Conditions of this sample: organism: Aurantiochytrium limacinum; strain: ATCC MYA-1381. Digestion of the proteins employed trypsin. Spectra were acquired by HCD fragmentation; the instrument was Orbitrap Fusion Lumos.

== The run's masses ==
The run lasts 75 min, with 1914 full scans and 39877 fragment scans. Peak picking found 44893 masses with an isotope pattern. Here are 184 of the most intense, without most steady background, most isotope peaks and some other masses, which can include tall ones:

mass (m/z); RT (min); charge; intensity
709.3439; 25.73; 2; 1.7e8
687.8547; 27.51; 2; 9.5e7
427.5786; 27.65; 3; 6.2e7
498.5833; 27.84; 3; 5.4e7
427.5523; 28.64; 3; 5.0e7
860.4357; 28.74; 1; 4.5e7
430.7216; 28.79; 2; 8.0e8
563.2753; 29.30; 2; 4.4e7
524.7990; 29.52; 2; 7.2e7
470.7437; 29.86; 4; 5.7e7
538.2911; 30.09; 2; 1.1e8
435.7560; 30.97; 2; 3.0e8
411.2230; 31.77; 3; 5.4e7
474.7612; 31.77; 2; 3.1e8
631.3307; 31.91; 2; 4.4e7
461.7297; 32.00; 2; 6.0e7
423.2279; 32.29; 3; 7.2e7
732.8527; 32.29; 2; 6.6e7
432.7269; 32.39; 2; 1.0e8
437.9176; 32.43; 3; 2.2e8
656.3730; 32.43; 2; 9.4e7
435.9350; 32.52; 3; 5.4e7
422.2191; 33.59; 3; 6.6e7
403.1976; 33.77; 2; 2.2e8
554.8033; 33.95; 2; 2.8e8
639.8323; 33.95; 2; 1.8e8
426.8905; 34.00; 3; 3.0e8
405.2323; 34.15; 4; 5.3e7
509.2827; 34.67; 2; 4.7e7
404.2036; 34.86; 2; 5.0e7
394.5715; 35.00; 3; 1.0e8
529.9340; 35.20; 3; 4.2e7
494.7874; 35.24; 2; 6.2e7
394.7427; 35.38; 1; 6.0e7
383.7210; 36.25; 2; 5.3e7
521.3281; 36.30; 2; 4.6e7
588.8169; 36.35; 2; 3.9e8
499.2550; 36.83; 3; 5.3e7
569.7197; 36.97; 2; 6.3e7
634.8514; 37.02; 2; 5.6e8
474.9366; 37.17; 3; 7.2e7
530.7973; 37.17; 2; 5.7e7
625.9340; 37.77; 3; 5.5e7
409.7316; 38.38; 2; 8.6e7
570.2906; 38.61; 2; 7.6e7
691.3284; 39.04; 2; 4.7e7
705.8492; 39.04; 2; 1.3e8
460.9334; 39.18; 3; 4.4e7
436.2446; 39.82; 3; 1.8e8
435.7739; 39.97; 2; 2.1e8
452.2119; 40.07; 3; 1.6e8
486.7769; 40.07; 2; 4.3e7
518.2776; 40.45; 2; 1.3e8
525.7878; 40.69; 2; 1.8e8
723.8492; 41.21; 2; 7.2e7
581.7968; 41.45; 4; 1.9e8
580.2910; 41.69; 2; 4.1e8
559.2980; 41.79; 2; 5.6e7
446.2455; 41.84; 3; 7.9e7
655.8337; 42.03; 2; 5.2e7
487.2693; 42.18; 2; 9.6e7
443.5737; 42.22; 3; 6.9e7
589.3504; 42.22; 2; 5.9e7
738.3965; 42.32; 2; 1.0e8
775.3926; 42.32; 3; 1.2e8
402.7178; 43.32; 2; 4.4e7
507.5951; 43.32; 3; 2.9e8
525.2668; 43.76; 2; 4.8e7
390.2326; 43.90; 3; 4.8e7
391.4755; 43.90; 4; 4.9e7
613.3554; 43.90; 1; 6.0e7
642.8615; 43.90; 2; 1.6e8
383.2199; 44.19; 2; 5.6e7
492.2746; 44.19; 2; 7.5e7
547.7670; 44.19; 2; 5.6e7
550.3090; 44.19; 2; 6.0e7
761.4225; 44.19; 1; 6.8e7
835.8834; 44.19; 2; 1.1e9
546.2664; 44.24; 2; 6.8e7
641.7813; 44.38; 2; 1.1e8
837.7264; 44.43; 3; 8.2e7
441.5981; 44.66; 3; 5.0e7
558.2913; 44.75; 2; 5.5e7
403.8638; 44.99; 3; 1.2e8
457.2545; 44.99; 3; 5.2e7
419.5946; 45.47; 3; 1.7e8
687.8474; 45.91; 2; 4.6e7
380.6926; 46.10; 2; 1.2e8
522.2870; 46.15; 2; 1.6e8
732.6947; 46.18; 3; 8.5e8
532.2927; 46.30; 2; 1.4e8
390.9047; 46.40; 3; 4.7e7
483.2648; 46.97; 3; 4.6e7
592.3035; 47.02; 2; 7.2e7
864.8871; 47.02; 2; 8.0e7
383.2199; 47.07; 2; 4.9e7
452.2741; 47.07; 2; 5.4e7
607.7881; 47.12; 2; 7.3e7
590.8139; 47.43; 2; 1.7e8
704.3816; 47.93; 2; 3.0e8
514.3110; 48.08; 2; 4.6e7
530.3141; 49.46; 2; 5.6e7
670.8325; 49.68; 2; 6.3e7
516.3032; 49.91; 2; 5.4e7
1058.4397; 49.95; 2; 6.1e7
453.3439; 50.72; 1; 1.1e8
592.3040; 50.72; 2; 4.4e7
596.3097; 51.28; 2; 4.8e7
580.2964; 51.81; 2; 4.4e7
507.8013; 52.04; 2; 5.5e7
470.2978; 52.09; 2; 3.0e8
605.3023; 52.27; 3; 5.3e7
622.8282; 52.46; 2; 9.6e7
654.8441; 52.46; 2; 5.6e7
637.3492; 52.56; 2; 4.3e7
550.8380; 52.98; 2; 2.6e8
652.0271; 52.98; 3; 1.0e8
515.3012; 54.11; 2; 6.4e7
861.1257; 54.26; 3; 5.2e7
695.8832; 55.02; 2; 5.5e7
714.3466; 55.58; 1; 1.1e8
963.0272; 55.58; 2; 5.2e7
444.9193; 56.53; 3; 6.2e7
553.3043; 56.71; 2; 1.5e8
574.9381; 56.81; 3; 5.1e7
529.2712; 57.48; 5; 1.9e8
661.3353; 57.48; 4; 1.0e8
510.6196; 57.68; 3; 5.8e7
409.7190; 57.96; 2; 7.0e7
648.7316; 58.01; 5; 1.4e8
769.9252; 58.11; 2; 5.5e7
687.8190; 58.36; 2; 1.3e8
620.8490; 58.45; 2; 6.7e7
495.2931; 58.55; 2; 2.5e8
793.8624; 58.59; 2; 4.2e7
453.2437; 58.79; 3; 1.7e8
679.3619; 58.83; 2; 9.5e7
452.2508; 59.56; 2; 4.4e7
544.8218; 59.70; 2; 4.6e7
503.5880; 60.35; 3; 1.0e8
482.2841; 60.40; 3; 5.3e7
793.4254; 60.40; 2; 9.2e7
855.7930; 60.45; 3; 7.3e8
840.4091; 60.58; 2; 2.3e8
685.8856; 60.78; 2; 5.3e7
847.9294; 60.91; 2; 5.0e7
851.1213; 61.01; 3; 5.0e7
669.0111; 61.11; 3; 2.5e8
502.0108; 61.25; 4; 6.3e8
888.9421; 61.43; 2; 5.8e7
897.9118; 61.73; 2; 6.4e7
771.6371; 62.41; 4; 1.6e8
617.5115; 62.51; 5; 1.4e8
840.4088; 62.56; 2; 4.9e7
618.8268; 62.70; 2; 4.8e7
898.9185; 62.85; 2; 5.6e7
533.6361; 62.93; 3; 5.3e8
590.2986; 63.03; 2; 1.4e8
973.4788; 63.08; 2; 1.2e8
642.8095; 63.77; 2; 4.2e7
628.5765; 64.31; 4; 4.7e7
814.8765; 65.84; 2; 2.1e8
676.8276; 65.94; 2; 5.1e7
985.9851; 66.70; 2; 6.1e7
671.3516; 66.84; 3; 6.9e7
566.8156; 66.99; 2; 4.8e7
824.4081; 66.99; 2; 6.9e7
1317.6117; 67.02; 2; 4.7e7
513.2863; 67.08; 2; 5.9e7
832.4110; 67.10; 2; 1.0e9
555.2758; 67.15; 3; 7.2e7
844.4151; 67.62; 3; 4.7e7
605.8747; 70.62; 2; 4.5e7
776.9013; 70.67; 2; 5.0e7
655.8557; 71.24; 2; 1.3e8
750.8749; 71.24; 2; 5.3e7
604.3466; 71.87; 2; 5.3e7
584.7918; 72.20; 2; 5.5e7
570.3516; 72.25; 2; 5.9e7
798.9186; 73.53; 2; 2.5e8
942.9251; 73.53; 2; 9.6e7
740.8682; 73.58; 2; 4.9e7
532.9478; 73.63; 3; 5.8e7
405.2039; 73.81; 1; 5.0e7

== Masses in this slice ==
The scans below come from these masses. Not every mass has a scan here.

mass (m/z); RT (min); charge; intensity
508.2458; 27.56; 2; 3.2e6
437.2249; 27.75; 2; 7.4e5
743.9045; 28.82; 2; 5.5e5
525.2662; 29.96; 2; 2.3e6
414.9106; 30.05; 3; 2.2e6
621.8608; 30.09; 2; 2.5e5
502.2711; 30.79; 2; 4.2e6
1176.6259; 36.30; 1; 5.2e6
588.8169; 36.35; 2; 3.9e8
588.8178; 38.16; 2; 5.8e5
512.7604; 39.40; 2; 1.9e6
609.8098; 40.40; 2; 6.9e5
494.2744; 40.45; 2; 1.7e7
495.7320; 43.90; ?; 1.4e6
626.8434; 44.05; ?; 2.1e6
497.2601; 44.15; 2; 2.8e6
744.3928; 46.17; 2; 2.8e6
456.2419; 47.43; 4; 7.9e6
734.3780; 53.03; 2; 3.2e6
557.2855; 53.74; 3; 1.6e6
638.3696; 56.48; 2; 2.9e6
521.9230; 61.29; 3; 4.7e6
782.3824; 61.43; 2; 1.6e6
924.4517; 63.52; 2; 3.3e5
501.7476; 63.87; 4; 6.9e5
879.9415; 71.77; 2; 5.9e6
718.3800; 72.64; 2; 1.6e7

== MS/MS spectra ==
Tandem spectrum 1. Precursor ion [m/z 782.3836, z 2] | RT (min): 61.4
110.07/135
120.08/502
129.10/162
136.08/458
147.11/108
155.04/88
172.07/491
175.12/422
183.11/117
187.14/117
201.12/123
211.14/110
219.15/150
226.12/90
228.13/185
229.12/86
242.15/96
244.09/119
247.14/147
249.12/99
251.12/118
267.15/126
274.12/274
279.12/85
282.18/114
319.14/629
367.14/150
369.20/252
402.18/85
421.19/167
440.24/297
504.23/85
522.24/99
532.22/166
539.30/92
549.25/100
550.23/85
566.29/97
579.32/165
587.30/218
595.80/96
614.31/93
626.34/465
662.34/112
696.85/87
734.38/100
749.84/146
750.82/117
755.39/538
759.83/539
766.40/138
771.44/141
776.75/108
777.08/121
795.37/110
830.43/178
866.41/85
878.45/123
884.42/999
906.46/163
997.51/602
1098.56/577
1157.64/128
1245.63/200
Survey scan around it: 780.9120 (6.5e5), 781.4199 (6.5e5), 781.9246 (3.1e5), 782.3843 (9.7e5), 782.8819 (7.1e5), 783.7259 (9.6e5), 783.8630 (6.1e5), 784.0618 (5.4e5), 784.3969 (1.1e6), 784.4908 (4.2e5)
Plausible peptides:
1. GNFFTIQ(+0.98)ESVAGHR - 99%
Annotation: 110.07 = H immonium | 120.08 = F immonium | 155.04 = b2-NH3 | 172.07 = b2 | 175.12 = y1 | 228.13 = int VAG | 249.12 = int FT | 319.14 = b3 | 369.20 = y3 | 440.24 = y4 | 539.30 = y5 | 549.25 = b5-H2O | 550.23 = b5-NH3 | 614.31 = y11-H2O^2+ | 626.34 = y6 | 662.34 = b6-H2O | 696.85 = y12^2+ | 755.39 = y7 | 866.41 = y8-H2O | 884.42 = y8 | 997.51 = y9 | 1098.56 = y10 | 1245.63 = y11

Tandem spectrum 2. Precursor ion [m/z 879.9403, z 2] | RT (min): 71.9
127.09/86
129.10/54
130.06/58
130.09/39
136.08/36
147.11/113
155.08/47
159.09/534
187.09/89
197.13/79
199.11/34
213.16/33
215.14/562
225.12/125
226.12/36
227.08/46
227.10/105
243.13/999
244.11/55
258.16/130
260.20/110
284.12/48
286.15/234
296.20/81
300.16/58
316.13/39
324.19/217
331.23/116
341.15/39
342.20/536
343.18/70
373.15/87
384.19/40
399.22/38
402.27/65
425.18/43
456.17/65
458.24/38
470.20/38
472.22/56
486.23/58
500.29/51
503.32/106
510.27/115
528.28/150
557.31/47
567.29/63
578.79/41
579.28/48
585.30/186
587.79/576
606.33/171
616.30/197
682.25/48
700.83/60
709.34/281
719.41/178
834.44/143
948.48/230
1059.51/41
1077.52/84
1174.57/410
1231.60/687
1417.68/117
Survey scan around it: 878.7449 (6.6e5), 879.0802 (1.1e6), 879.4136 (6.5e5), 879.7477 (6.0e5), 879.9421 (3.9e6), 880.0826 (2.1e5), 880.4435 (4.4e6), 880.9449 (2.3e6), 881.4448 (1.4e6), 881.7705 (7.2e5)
Plausible peptides: no confident match

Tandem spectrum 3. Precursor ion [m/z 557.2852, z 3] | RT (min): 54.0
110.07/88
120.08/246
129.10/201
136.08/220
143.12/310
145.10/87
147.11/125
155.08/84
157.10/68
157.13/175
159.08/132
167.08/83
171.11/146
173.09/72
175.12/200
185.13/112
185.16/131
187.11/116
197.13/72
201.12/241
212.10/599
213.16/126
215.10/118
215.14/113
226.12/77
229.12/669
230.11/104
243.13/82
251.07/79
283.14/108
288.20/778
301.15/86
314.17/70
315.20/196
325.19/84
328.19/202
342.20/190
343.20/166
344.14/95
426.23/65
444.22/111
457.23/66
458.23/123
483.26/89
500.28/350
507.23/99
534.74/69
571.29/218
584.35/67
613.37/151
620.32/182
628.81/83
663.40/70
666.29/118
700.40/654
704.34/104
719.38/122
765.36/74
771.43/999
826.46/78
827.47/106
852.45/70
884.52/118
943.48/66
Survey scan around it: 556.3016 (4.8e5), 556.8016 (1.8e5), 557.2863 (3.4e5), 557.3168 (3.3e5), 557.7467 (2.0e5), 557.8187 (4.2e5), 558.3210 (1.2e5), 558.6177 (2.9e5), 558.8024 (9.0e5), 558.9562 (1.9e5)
Plausible peptides:
1. GLELDPTSHVLMSNR via the M+1 peak - 90%
Annotation: 110.07 = H immonium | 143.12 = a2 | 171.11 = b2 | 175.12 = y1 | 507.23 = y4 | 571.29 = y10^2+ | 620.32 = y5 | 628.81 = y11^2+ | 719.38 = y6 | 943.48 = y8

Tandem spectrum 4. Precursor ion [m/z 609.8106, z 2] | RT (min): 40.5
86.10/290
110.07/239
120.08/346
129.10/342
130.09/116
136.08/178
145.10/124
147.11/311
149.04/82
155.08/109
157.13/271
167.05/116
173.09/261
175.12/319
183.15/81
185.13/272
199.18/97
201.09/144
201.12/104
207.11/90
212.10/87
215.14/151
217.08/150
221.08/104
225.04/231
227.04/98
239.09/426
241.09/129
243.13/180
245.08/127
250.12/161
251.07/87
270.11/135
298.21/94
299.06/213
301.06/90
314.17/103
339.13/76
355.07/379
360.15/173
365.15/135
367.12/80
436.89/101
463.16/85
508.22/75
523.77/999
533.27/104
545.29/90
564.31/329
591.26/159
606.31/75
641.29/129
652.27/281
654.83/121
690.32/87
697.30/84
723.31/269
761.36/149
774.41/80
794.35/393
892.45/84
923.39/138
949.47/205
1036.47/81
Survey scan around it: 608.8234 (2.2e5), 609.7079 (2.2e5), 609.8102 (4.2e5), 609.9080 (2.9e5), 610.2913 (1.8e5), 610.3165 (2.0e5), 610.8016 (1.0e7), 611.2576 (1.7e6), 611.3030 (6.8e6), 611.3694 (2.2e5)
Plausible peptides:
1. ATPGDNVGFNVK - 90%
Annotation: 120.08 = F immonium | 129.10 = y1-H2O | 130.09 = y1-NH3 | 145.10 = a2 | 147.11 = y1 | 155.08 = b2-H2O | 173.09 = b2 | 270.11 = int PGD | 523.77 = y10^2+ | 564.31 = y5 | 892.45 = y8 | 949.47 = y9

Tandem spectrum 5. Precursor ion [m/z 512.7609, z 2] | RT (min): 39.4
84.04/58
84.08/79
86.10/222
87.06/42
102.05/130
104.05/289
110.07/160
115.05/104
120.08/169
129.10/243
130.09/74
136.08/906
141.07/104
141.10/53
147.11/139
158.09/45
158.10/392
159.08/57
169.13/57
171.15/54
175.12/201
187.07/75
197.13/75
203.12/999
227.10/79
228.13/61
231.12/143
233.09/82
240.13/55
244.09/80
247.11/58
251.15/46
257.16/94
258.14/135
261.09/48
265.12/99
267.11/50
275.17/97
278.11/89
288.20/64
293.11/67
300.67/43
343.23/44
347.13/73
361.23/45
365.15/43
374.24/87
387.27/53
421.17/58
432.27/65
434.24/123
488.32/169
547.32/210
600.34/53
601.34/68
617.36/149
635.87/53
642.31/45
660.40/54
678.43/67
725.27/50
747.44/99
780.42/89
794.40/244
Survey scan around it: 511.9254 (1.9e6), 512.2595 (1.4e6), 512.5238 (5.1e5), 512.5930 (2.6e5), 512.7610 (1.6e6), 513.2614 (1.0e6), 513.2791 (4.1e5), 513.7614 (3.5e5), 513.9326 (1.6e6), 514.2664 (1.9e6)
Plausible peptides:
1. MVGSEFVQK - 95%
Annotation: 84.04 = E-H2O immonium | 84.08 = K-NH3 immonium | 102.05 = E immonium | 104.05 = M immonium | 120.08 = F immonium | 129.10 = y1-H2O | 130.09 = y1-NH3 | 147.11 = y1 | 203.12 = a2 | 231.12 = b2 | 257.16 = y2-H2O | 258.14 = y2-NH3 | 275.17 = y2 | 374.24 = y3 | 421.17 = int GSEF | 794.40 = y7

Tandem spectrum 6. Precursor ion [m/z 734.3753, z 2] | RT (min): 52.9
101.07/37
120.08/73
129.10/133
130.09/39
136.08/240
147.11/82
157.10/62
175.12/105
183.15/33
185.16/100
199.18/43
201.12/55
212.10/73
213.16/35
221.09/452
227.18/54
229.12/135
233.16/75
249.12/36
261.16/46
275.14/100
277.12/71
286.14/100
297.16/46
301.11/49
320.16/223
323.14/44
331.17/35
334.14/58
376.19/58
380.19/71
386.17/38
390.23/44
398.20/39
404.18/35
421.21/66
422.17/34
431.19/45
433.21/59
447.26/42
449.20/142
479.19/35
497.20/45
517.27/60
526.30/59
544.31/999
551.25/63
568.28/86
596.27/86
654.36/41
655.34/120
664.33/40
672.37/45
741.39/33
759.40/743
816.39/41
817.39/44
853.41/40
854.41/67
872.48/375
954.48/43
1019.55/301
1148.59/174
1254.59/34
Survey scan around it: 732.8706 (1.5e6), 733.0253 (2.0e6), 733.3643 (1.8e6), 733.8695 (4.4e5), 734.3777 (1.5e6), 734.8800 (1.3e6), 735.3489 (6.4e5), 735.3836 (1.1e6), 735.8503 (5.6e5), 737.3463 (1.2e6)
Plausible peptides:
1. YGVQ(+0.98)YIAQPGGSVK - 99%
Annotation: 101.07 = Q immonium | 129.10 = y1-H2O | 130.09 = y1-NH3 | 136.08 = Y immonium | 147.11 = y1 | 157.10 = int GV | 201.12 = int VQ(+0.98)-CO | 212.10 = int PGG | 221.09 = b2 | 229.12 = int VQ(+0.98) | 286.14 = int GVQ(+0.98) | 297.16 = int AQP | 320.16 = b3 | 390.23 = y4 | 398.20 = int PGGSV | 421.21 = a4 | 431.19 = b4-H2O | 447.26 = y5 | 449.20 = b4 | 526.30 = y6-H2O | 544.31 = y6 | 654.36 = y7-H2O | 655.34 = y7-NH3 | 672.37 = y7 | 1019.55 = y10 | 1148.59 = y11

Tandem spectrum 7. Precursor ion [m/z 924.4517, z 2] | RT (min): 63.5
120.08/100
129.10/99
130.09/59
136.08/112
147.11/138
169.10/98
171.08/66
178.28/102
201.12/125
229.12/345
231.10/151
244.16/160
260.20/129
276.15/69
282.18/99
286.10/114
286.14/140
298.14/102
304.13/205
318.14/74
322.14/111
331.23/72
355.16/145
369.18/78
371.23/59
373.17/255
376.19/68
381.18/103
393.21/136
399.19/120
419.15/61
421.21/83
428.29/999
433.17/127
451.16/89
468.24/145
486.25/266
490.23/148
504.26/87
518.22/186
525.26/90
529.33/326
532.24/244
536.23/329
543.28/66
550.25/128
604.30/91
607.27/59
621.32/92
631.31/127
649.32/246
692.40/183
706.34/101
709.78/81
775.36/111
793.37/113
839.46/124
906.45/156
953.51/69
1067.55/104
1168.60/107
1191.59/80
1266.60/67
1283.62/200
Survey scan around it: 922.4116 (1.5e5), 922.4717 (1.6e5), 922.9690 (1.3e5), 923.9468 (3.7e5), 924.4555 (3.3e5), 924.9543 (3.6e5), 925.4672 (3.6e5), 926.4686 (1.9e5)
Plausible peptides:
1. IDSTFDTNNFYTPALK via the M+1 peak - 99%
Annotation: 120.08 = F immonium | 129.10 = y1-H2O | 130.09 = y1-NH3 | 136.08 = Y immonium | 147.11 = y1 | 201.12 = a2 | 229.12 = b2 | 260.20 = y2 | 282.18 = int PAL | 298.14 = b3-H2O | 331.23 = y3 | 399.19 = b4-H2O | 428.29 = y4 | 529.33 = y5 | 692.40 = y6 | 839.46 = y7 | 953.51 = y8 | 1067.55 = y9 | 1168.60 = y10 | 1266.60 = y11-NH3 | 1283.62 = y11

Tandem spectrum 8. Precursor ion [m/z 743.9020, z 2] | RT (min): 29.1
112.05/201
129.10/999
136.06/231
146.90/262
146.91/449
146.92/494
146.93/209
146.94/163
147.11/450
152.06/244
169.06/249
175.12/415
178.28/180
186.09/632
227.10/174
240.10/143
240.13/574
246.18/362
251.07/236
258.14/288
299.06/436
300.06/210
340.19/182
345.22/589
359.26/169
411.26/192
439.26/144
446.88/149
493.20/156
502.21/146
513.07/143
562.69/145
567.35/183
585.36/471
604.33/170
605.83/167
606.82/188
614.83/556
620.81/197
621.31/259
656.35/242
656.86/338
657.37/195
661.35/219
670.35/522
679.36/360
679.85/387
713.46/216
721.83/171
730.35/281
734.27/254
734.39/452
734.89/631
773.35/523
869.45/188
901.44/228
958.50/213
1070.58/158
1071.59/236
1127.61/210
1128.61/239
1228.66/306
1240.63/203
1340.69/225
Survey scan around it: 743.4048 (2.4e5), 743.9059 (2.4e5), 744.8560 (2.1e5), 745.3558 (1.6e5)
Plausible peptides:
1. KETGPMEKPEIVK via the M+1 peak - 99%
Annotation: 129.10 = y1-H2O | 147.11 = y1 | 227.10 = int PE | 240.13 = b2-H2O | 246.18 = y2 | 258.14 = b2 | 340.19 = int PEI | 359.26 = y3 | 439.26 = int PEIV | 567.35 = y5-H2O | 585.36 = y5 | 605.83 = y11-H2O^2+ | 614.83 = y11^2+ | 620.81 = b11^2+ | 621.31 = b11^2+ isotope | 661.35 = b12-H2O^2+ | 670.35 = b12^2+ | 679.36 = y12^2+ | 679.85 = y12^2+ isotope | 713.46 = y6 | 734.39 = precursor-H2O^2+ | 734.89 = precursor-NH3^2+ | 773.35 = b7 | 901.44 = b8 | 1070.58 = y9 | 1071.59 = y9 isotope | 1127.61 = y10 | 1128.61 = y10 isotope | 1228.66 = y11 | 1240.63 = b11 | 1340.69 = y12-NH3

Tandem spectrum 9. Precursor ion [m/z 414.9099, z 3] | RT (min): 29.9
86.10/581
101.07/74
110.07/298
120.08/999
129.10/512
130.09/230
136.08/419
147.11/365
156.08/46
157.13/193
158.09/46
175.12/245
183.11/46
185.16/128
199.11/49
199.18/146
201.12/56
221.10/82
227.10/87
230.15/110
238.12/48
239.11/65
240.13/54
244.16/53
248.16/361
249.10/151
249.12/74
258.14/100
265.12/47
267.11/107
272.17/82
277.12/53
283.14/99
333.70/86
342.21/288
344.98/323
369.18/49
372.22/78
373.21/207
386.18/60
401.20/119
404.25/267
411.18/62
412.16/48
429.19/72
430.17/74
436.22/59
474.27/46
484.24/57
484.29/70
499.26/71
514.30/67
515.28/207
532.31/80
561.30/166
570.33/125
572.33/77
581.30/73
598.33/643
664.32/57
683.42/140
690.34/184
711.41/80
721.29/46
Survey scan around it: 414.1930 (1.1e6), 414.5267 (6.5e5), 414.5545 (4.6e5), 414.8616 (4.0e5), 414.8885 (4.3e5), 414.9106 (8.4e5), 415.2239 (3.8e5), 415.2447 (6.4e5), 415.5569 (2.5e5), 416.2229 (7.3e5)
Plausible peptides:
1. VLRDNIQGVTK - 99%
Annotation: 86.10 = L/I immonium | 101.07 = Q immonium | 129.10 = y1-H2O | 130.09 = y1-NH3 | 147.11 = y1 | 185.16 = a2 | 230.15 = y2-H2O | 248.16 = y2 | 258.14 = y5-NH3^2+ | 386.18 = int RDN | 404.25 = y4 | 484.29 = b4 | 499.26 = int LRDN | 514.30 = y5-H2O | 515.28 = y5-NH3 | 532.31 = y5 | 570.33 = a5 | 572.33 = y10^2+ | 581.30 = b5-NH3 | 598.33 = b5 | 683.42 = a6 | 711.41 = b6

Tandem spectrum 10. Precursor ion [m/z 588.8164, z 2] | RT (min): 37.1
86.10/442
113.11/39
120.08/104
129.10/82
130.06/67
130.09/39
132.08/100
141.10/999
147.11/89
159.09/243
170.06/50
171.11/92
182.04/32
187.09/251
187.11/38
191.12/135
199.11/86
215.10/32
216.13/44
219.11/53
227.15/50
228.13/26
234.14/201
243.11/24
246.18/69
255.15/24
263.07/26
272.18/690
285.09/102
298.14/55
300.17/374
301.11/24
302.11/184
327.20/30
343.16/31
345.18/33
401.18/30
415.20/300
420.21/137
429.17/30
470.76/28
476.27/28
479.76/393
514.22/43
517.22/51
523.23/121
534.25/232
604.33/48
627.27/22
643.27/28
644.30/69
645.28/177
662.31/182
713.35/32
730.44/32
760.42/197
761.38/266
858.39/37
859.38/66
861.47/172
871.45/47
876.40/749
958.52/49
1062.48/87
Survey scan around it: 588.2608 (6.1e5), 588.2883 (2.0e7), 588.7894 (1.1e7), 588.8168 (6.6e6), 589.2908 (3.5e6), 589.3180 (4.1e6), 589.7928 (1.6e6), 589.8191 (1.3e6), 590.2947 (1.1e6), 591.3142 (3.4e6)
Plausible peptides:
1. FAPTGVQTEVK - 99%
Annotation: 120.08 = F immonium | 129.10 = y1-H2O | 130.09 = y1-NH3 | 147.11 = y1 | 191.12 = a2 | 219.11 = b2 | 246.18 = y2 | 470.76 = y9-H2O^2+ | 476.27 = y4 | 479.76 = y9^2+ | 604.33 = y5 | 760.42 = y7 | 861.47 = y8 | 958.52 = y9

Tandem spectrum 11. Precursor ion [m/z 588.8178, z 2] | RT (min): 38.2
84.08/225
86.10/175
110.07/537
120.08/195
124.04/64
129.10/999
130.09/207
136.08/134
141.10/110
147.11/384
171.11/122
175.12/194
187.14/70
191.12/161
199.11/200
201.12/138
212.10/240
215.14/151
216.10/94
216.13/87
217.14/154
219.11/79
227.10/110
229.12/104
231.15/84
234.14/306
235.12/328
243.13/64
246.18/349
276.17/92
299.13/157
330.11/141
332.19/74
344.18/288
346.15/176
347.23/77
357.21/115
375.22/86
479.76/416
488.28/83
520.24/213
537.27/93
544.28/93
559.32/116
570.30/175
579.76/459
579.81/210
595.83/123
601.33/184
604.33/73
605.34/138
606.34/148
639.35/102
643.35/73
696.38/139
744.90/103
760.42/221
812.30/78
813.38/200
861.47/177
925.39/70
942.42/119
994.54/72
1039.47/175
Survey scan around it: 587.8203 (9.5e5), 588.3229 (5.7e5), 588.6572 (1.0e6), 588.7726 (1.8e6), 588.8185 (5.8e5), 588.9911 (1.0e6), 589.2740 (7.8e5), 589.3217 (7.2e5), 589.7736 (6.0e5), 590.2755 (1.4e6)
The same precursor as scan 10. Recurring here: scan 10's b2, y1, y2, y5, y7, y8 and y9^2+.
Plausible peptides:
1. FAPTGVQTEVK - 99%
Annotation: 84.08 = K-NH3 immonium | 120.08 = F immonium | 129.10 = y1-H2O | 130.09 = y1-NH3 | 147.11 = y1 | 191.12 = a2 | 219.11 = b2 | 246.18 = y2 | 357.21 = y3-H2O | 375.22 = y3 | 479.76 = y9^2+ | 579.81 = precursor-H2O^2+ | 604.33 = y5 | 760.42 = y7 | 861.47 = y8

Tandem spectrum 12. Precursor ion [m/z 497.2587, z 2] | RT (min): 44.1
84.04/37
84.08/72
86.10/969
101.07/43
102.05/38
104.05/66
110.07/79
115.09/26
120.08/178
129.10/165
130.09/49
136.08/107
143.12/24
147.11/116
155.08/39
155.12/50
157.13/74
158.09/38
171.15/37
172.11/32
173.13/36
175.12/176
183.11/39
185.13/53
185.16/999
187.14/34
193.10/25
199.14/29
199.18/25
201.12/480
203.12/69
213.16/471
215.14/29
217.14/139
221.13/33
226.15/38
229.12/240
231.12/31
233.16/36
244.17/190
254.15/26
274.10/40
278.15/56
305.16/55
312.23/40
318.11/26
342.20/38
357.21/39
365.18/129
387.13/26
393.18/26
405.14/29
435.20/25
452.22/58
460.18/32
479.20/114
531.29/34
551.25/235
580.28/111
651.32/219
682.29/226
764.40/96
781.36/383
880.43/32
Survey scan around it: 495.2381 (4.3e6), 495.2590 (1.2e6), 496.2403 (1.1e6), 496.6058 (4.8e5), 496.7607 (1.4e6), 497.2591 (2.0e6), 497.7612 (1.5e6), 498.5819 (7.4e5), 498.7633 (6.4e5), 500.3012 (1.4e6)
Plausible peptides:
1. IVVMGESMK - 99%
Annotation: 84.04 = E-H2O immonium | 84.08 = K-NH3 immonium | 86.10 = L/I immonium | 102.05 = E immonium | 104.05 = M immonium | 129.10 = y1-H2O | 130.09 = y1-NH3 | 147.11 = y1 | 171.15 = int VV-CO | 185.16 = a2 | 199.14 = int VV | 203.12 = int VM-CO | 213.16 = b2 | 231.12 = int VM | 274.10 = int GES | 278.15 = y2 | 312.23 = b3 | 318.11 = int MGE | 365.18 = y3 | 405.14 = int MGES | 551.25 = y5 | 682.29 = y6 | 781.36 = y7 | 880.43 = y8

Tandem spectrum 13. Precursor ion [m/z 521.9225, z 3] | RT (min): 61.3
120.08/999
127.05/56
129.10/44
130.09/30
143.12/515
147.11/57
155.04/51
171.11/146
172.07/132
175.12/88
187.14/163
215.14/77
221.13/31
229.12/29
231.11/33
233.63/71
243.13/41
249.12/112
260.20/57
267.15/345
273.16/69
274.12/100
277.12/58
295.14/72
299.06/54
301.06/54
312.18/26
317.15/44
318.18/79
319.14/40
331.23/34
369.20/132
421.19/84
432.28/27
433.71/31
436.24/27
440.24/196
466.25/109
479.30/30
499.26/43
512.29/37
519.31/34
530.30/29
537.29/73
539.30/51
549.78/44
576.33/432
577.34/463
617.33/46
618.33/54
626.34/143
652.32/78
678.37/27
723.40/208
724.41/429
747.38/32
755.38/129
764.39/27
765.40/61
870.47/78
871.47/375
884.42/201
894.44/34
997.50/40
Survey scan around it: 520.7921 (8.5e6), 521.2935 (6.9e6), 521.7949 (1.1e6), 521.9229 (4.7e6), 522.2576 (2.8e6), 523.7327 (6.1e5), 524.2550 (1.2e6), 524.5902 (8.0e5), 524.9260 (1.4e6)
Same neutral mass as scan 1, at another charge and at about the same time. Shared peaks include scan 1's y1, y3, y4, y5, y6, y7, y8 and y9.
Plausible peptides:
1. GNFFTIQ(+0.98)ESVAGHR - 99%
Annotation: 120.08 = F immonium | 155.04 = b2-NH3 | 172.07 = b2 | 175.12 = y1 | 312.18 = y2 | 319.14 = b3 | 369.20 = y3 | 433.71 = y8-H2O^2+ | 440.24 = y4 | 499.26 = y9^2+ | 539.30 = y5 | 549.78 = y10^2+ | 626.34 = y6 | 755.38 = y7 | 884.42 = y8 | 997.50 = y9

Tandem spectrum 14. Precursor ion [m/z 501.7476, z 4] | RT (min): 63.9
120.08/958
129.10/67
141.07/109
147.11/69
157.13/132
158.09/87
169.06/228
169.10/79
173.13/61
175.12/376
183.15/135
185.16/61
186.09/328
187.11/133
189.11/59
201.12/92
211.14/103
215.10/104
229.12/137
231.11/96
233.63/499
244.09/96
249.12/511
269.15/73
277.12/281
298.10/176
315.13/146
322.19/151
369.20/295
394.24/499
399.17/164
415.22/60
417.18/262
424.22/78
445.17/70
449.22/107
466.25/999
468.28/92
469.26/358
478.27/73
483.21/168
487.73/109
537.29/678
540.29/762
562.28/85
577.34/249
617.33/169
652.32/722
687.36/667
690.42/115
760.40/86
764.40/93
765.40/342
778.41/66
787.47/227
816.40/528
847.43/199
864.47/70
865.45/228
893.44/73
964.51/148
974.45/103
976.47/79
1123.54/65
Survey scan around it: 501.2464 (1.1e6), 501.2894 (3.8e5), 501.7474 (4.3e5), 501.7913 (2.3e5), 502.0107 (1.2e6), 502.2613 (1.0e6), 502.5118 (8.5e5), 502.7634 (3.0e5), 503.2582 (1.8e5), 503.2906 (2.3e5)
Plausible peptides:
1. FETTKYYCTVIDAPGHR via the M+3 peak - 99%
Annotation: 120.08 = F immonium | 158.09 = y1-NH3 | 169.10 = int AP | 173.13 = int TV-CO | 175.12 = y1 | 201.12 = int TV | 229.12 = int ID | 233.63 = y4^2+ | 249.12 = a2 | 269.15 = y5^2+ | 277.12 = b2 | 369.20 = y3 | 424.22 = y8-NH3^2+ | 449.22 = y4-NH3 | 466.25 = y4 | 537.29 = y5 | 652.32 = y6 | 765.40 = y7 | 847.43 = y8-NH3 | 864.47 = y8

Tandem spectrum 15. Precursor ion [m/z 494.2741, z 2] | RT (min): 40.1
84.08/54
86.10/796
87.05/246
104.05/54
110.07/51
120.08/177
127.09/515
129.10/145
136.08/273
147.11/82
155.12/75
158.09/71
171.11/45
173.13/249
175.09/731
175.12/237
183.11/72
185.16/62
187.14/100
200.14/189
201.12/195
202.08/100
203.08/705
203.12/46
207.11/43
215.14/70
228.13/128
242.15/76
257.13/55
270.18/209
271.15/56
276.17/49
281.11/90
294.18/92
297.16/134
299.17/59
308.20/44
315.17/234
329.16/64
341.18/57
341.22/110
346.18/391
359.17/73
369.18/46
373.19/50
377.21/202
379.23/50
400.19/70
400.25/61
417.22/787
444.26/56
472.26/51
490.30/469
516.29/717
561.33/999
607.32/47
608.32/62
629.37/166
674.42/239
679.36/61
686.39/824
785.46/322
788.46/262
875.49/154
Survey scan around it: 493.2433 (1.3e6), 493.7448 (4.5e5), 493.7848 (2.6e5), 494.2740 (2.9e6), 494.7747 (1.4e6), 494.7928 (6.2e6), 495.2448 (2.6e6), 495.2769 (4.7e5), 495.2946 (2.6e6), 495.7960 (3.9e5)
Plausible peptides:
1. AMVGLVAGGGR - 99%
Annotation: 86.10 = L/I immonium | 104.05 = M immonium | 158.09 = y1-NH3 | 171.11 = int GL | 175.09 = a2 | 175.12 = y1 | 203.08 = b2 | 228.13 = int VAG | 270.18 = int VGL | 329.16 = y4-NH3 | 341.22 = int GLVA | 346.18 = y4 | 359.17 = b4 | 400.19 = y5-NH3 | 417.22 = y5 | 444.26 = a5 | 472.26 = b5 | 516.29 = y6 | 629.37 = y7 | 686.39 = y8 | 785.46 = y9

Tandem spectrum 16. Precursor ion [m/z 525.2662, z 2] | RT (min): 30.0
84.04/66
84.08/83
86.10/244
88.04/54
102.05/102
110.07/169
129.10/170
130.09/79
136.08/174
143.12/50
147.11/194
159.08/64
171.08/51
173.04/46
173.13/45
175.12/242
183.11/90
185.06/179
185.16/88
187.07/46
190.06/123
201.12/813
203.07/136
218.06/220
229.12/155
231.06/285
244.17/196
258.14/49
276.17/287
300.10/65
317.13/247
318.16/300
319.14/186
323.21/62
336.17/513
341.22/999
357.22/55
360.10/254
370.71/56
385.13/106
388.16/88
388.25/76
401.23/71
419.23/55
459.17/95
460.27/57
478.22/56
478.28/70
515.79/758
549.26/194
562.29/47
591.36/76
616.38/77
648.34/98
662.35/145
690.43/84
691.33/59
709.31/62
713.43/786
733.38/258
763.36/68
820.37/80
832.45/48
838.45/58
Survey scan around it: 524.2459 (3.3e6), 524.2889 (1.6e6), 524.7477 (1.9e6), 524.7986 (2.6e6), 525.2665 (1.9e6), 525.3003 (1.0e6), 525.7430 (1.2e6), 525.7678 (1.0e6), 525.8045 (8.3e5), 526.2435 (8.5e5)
Plausible peptides:
1. DDEVLHPPK - 99%
Annotation: 84.04 = E-H2O immonium | 84.08 = K-NH3 immonium | 86.10 = L/I immonium | 88.04 = a1 | 102.05 = E immonium | 110.07 = H immonium | 129.10 = y1-H2O | 130.09 = y1-NH3 | 147.11 = y1 | 203.07 = a2 | 231.06 = b2 | 244.17 = y2 | 323.21 = y3-H2O | 341.22 = y3 | 360.10 = b3 | 401.23 = y7-H2O^2+ | 459.17 = b4 | 460.27 = y4-H2O | 478.28 = y4 | 591.36 = y5 | 690.43 = y6 | 709.31 = b6

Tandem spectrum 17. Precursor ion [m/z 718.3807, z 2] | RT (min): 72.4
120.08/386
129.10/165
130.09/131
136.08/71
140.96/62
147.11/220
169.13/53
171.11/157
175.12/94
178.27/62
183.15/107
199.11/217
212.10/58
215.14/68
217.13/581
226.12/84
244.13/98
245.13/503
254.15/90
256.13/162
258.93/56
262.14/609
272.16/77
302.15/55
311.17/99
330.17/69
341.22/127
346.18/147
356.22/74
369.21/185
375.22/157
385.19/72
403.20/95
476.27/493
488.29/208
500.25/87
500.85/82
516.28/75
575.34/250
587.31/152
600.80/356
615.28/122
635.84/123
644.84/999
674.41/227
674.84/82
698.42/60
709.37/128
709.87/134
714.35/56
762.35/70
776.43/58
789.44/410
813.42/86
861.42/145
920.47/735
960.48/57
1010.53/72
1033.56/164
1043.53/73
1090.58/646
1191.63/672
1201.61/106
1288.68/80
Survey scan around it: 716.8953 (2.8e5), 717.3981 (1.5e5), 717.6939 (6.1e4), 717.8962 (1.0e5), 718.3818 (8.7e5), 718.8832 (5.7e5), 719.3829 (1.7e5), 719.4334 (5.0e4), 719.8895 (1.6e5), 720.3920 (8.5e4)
Plausible peptides:
1. FPTGLMDVVSIEK - 99%
Annotation: 120.08 = F immonium | 129.10 = y1-H2O | 130.09 = y1-NH3 | 147.11 = y1 | 171.11 = int GL | 199.11 = int PT | 217.13 = a2 | 245.13 = b2 | 254.15 = int TGL-H2O | 256.13 = int PTG | 272.16 = int TGL | 330.17 = int SIE | 346.18 = b3 | 369.21 = int PTGL | 385.19 = b4-H2O | 403.20 = b4 | 476.27 = y4 | 488.29 = a5 | 500.25 = int PTGLM | 516.28 = b5 | 575.34 = y5 | 587.31 = y11-H2O^2+ | 615.28 = int PTGLMD | 635.84 = y12-H2O^2+ | 644.84 = y12^2+ | 674.41 = y6 | 709.37 = precursor-H2O^2+ | 709.87 = precursor-H2O^2+ isotope | 762.35 = b7 | 789.44 = y7 | 861.42 = b8 | 920.47 = y8 | 960.48 = b9 | 1033.56 = y9 | 1090.58 = y10 | 1191.63 = y11 | 1288.68 = y12

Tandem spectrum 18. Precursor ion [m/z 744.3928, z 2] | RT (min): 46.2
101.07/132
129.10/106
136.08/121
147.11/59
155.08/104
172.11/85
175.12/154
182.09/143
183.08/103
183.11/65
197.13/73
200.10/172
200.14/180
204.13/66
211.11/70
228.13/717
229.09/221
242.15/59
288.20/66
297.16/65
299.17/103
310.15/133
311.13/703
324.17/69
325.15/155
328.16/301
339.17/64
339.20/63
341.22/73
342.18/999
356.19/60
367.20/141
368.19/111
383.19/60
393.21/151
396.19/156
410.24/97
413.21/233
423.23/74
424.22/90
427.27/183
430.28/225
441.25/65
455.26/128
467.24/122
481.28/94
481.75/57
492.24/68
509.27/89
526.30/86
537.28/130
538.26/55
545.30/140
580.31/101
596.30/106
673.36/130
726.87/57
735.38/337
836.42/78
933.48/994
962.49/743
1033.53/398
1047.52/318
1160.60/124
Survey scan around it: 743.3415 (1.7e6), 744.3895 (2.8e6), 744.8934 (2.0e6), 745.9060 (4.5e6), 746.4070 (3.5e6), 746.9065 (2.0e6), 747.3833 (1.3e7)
Plausible peptides:
1. INNIAPEGVNVYGK - 90%
Annotation: 129.10 = y1-H2O | 136.08 = Y immonium | 147.11 = y1 | 200.14 = a2 | 204.13 = y2 | 211.11 = b2-NH3 | 228.13 = b2 | 229.09 = int NN | 299.17 = int NIA | 324.17 = b3-H2O | 325.15 = b3-NH3 | 342.18 = b3 | 367.20 = y3 | 383.19 = int PEGV | 413.21 = int NNIA | 424.22 = y8-H2O^2+ | 427.27 = a4 | 455.26 = b4 | 481.75 = y9^2+ | 509.27 = b5-NH3 | 526.30 = b5 | 580.31 = y5 | 596.30 = int PEGVNV | 962.49 = y9 | 1033.53 = y10

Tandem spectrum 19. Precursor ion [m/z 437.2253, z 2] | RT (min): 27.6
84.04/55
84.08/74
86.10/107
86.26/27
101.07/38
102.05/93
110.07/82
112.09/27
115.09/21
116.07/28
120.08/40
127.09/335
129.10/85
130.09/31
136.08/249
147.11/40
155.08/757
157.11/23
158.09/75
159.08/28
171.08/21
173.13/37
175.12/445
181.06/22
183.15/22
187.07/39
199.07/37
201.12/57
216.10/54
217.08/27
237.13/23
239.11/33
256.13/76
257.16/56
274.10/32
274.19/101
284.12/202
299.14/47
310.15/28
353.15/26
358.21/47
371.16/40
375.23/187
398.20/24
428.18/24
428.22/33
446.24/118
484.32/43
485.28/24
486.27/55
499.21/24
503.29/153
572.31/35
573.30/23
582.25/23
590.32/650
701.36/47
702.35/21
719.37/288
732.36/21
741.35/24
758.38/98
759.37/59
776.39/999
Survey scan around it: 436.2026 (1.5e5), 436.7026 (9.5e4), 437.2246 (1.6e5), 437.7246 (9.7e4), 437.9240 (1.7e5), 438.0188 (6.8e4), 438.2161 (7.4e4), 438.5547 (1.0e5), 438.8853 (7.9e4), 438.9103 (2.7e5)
Plausible peptides:
1. PGESQTVR - 99%
Annotation: 84.04 = E-H2O immonium | 101.07 = Q immonium | 102.05 = E immonium | 112.09 = R-NH3 immonium | 127.09 = a2 | 155.08 = b2 | 157.11 = y1-H2O | 158.09 = y1-NH3 | 159.08 = int GE-CO | 173.13 = int TV-CO | 175.12 = y1 | 187.07 = int GE | 199.07 = int ES-H2O | 201.12 = int TV | 216.10 = int SQ | 217.08 = int ES | 256.13 = a3 | 257.16 = y2-NH3 | 274.10 = int GES | 274.19 = y2 | 284.12 = b3 | 353.15 = b4-H2O | 358.21 = y3-NH3 | 371.16 = b4 | 375.23 = y3 | 428.22 = precursor-H2O^2+ | 485.28 = y4-H2O | 486.27 = y4-NH3 | 499.21 = b5 | 503.29 = y4 | 572.31 = y5-H2O | 573.30 = y5-NH3 | 582.25 = b6-H2O | 590.32 = y5 | 701.36 = y6-H2O | 719.37 = y6 | 758.38 = y7-H2O | 776.39 = y7

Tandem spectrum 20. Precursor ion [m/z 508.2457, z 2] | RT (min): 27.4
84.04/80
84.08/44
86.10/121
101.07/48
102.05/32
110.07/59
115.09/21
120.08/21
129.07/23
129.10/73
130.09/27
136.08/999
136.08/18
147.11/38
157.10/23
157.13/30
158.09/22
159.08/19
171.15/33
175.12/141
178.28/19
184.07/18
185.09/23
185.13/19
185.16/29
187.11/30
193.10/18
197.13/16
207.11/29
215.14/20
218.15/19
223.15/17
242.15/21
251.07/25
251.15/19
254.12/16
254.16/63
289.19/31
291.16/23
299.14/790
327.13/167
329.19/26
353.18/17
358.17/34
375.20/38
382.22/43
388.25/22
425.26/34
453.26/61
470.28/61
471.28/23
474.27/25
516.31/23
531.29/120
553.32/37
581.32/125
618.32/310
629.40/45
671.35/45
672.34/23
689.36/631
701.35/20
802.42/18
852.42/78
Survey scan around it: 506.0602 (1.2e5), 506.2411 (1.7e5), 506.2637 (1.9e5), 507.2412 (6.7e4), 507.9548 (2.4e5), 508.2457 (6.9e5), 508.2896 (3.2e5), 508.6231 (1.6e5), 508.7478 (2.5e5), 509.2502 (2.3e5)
Plausible peptides:
1. YYASGVAER - 99%
Annotation: 84.04 = E-H2O immonium | 102.05 = E immonium | 129.10 = int GV-CO | 136.08 = Y immonium | 157.10 = int GV | 158.09 = y1-NH3 | 159.08 = int AS | 175.12 = y1 | 299.14 = a2 | 327.13 = b2 | 358.17 = y3-NH3 | 375.20 = y3 | 474.27 = y4 | 531.29 = y5 | 618.32 = y6 | 671.35 = y7-H2O | 689.36 = y7 | 852.42 = y8

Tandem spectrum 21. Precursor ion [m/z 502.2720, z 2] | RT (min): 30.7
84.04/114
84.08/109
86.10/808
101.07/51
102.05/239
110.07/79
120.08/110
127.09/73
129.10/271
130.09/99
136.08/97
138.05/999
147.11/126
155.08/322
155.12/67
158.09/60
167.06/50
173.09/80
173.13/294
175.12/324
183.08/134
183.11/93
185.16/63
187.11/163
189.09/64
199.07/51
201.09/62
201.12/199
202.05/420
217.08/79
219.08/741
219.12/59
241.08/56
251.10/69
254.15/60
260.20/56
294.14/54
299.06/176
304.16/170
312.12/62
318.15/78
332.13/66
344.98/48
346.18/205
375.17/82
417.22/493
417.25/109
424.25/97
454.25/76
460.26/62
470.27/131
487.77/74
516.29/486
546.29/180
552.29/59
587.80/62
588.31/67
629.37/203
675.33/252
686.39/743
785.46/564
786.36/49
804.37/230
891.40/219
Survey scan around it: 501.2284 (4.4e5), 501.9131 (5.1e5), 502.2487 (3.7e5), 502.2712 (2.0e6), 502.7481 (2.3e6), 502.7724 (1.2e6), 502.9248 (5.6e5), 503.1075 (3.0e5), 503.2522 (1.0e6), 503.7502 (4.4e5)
Against scan 15, this peptide measures about 16.00 Da heavier. The peaks in common include scan 15's y1, y4, y5, y6, y7, y8 and y9. Moved by the same mass: that scan's b2 to 219.08, b4 to 375.17.
Plausible peptides:
1. AM(+15.99)VGLVAGGGR - 99%
Annotation: 86.10 = L/I immonium | 155.08 = b2-CH4SO | 158.09 = y1-NH3 | 175.12 = y1 | 219.08 = b2 | 254.15 = b3-CH4SO | 318.15 = b3 | 346.18 = y4 | 375.17 = b4 | 417.22 = y5 | 424.25 = b5-CH4SO | 470.27 = precursor-CH4SO^2+ | 516.29 = y6 | 629.37 = y7 | 686.39 = y8 | 785.46 = y9

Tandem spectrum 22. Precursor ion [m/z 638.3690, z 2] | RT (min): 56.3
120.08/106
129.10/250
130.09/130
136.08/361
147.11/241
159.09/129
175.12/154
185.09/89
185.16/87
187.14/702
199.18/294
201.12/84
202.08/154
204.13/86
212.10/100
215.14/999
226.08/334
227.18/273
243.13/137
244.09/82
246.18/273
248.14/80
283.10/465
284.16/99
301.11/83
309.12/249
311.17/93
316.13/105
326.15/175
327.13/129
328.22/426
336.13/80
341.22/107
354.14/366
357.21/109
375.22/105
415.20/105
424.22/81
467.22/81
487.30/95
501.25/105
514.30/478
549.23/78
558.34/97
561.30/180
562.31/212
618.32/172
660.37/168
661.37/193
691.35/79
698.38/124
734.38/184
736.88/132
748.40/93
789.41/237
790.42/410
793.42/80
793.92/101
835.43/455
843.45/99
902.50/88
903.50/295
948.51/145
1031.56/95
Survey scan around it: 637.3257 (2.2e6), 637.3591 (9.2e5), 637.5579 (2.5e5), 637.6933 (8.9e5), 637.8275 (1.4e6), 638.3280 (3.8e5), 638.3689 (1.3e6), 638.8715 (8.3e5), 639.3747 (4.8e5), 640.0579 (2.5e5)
Plausible peptides:
1. TLLITGYPNVGK - 99%
Annotation: 129.10 = y1-H2O | 130.09 = y1-NH3 | 136.08 = Y immonium | 147.11 = y1 | 187.14 = a2 | 204.13 = y2 | 215.14 = b2 | 311.17 = int PNV | 328.22 = b3 | 514.30 = y5 | 734.38 = y7 | 835.43 = y8 | 948.51 = y9

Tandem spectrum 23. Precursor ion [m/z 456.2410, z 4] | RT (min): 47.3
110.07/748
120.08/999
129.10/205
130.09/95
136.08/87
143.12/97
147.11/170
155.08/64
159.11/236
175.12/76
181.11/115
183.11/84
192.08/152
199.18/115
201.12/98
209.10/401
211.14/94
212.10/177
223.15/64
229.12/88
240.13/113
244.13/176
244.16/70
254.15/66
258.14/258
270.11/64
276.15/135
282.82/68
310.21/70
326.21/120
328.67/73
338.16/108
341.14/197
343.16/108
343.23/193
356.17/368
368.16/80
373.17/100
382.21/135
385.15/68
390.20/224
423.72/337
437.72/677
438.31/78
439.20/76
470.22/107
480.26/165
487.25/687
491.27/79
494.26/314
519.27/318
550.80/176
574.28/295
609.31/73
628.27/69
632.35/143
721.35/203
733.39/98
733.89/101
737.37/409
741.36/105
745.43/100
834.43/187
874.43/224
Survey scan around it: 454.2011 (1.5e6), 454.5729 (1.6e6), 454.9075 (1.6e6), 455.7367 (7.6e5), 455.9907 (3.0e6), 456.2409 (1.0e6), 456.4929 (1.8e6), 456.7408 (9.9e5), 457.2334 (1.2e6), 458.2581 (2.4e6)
Plausible peptides:
1. FAHPGVQHILFSPNEK via the M+1 peak - 99%
Annotation: 110.07 = H immonium | 120.08 = F immonium | 129.10 = y1-H2O | 130.09 = y1-NH3 | 147.11 = y1 | 155.08 = int PG | 181.11 = int AH-CO | 209.10 = int AH | 212.10 = int PN | 244.13 = y4^2+ | 254.15 = int PGV | 258.14 = y2-H2O | 276.15 = y2 | 338.16 = b3-H2O | 341.14 = int PNE | 356.17 = b3 | 373.17 = y3-NH3 | 382.21 = int PGVQ | 390.20 = y3 | 437.72 = b8^2+ | 470.22 = y4-NH3 | 487.25 = y4 | 494.26 = b9^2+ | 519.27 = int PGVQH | 550.80 = b10^2+ | 574.28 = y5 | 609.31 = b6 | 632.35 = int PGVQHI | 721.35 = y6 | 733.39 = y13^2+ | 733.89 = y13^2+ isotope | 737.37 = b7 | 834.43 = y7 | 874.43 = b8

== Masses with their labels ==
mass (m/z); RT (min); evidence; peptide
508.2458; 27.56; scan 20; YYASGVAER
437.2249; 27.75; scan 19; PGESQTVR
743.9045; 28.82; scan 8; KETGPMEKPEIVK via the M+1 peak
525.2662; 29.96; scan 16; DDEVLHPPK
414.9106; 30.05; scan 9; VLRDNIQGVTK
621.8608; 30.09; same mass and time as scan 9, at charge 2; VLRDNIQGVTK
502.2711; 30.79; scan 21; AM(+15.99)VGLVAGGGR
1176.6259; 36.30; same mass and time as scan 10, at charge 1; FAPTGVQTEVK
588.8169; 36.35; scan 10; FAPTGVQTEVK
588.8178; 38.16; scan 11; FAPTGVQTEVK
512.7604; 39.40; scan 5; MVGSEFVQK
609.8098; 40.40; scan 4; ATPGDNVGFNVK
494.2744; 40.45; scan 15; AMVGLVAGGGR
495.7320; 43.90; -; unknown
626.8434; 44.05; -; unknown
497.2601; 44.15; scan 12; IVVMGESMK
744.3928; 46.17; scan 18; INNIAPEGVNVYGK
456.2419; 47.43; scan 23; FAHPGVQHILFSPNEK via the M+1 peak
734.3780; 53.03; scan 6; YGVQ(+0.98)YIAQPGGSVK
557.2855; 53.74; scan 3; GLELDPTSHVLMSNR via the M+1 peak
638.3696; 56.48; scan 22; TLLITGYPNVGK
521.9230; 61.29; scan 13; GNFFTIQ(+0.98)ESVAGHR
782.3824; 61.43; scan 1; GNFFTIQ(+0.98)ESVAGHR
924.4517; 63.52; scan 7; IDSTFDTNNFYTPALK via the M+1 peak
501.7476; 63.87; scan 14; FETTKYYCTVIDAPGHR via the M+3 peak
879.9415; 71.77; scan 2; unknown
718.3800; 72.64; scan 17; FPTGLMDVVSIEK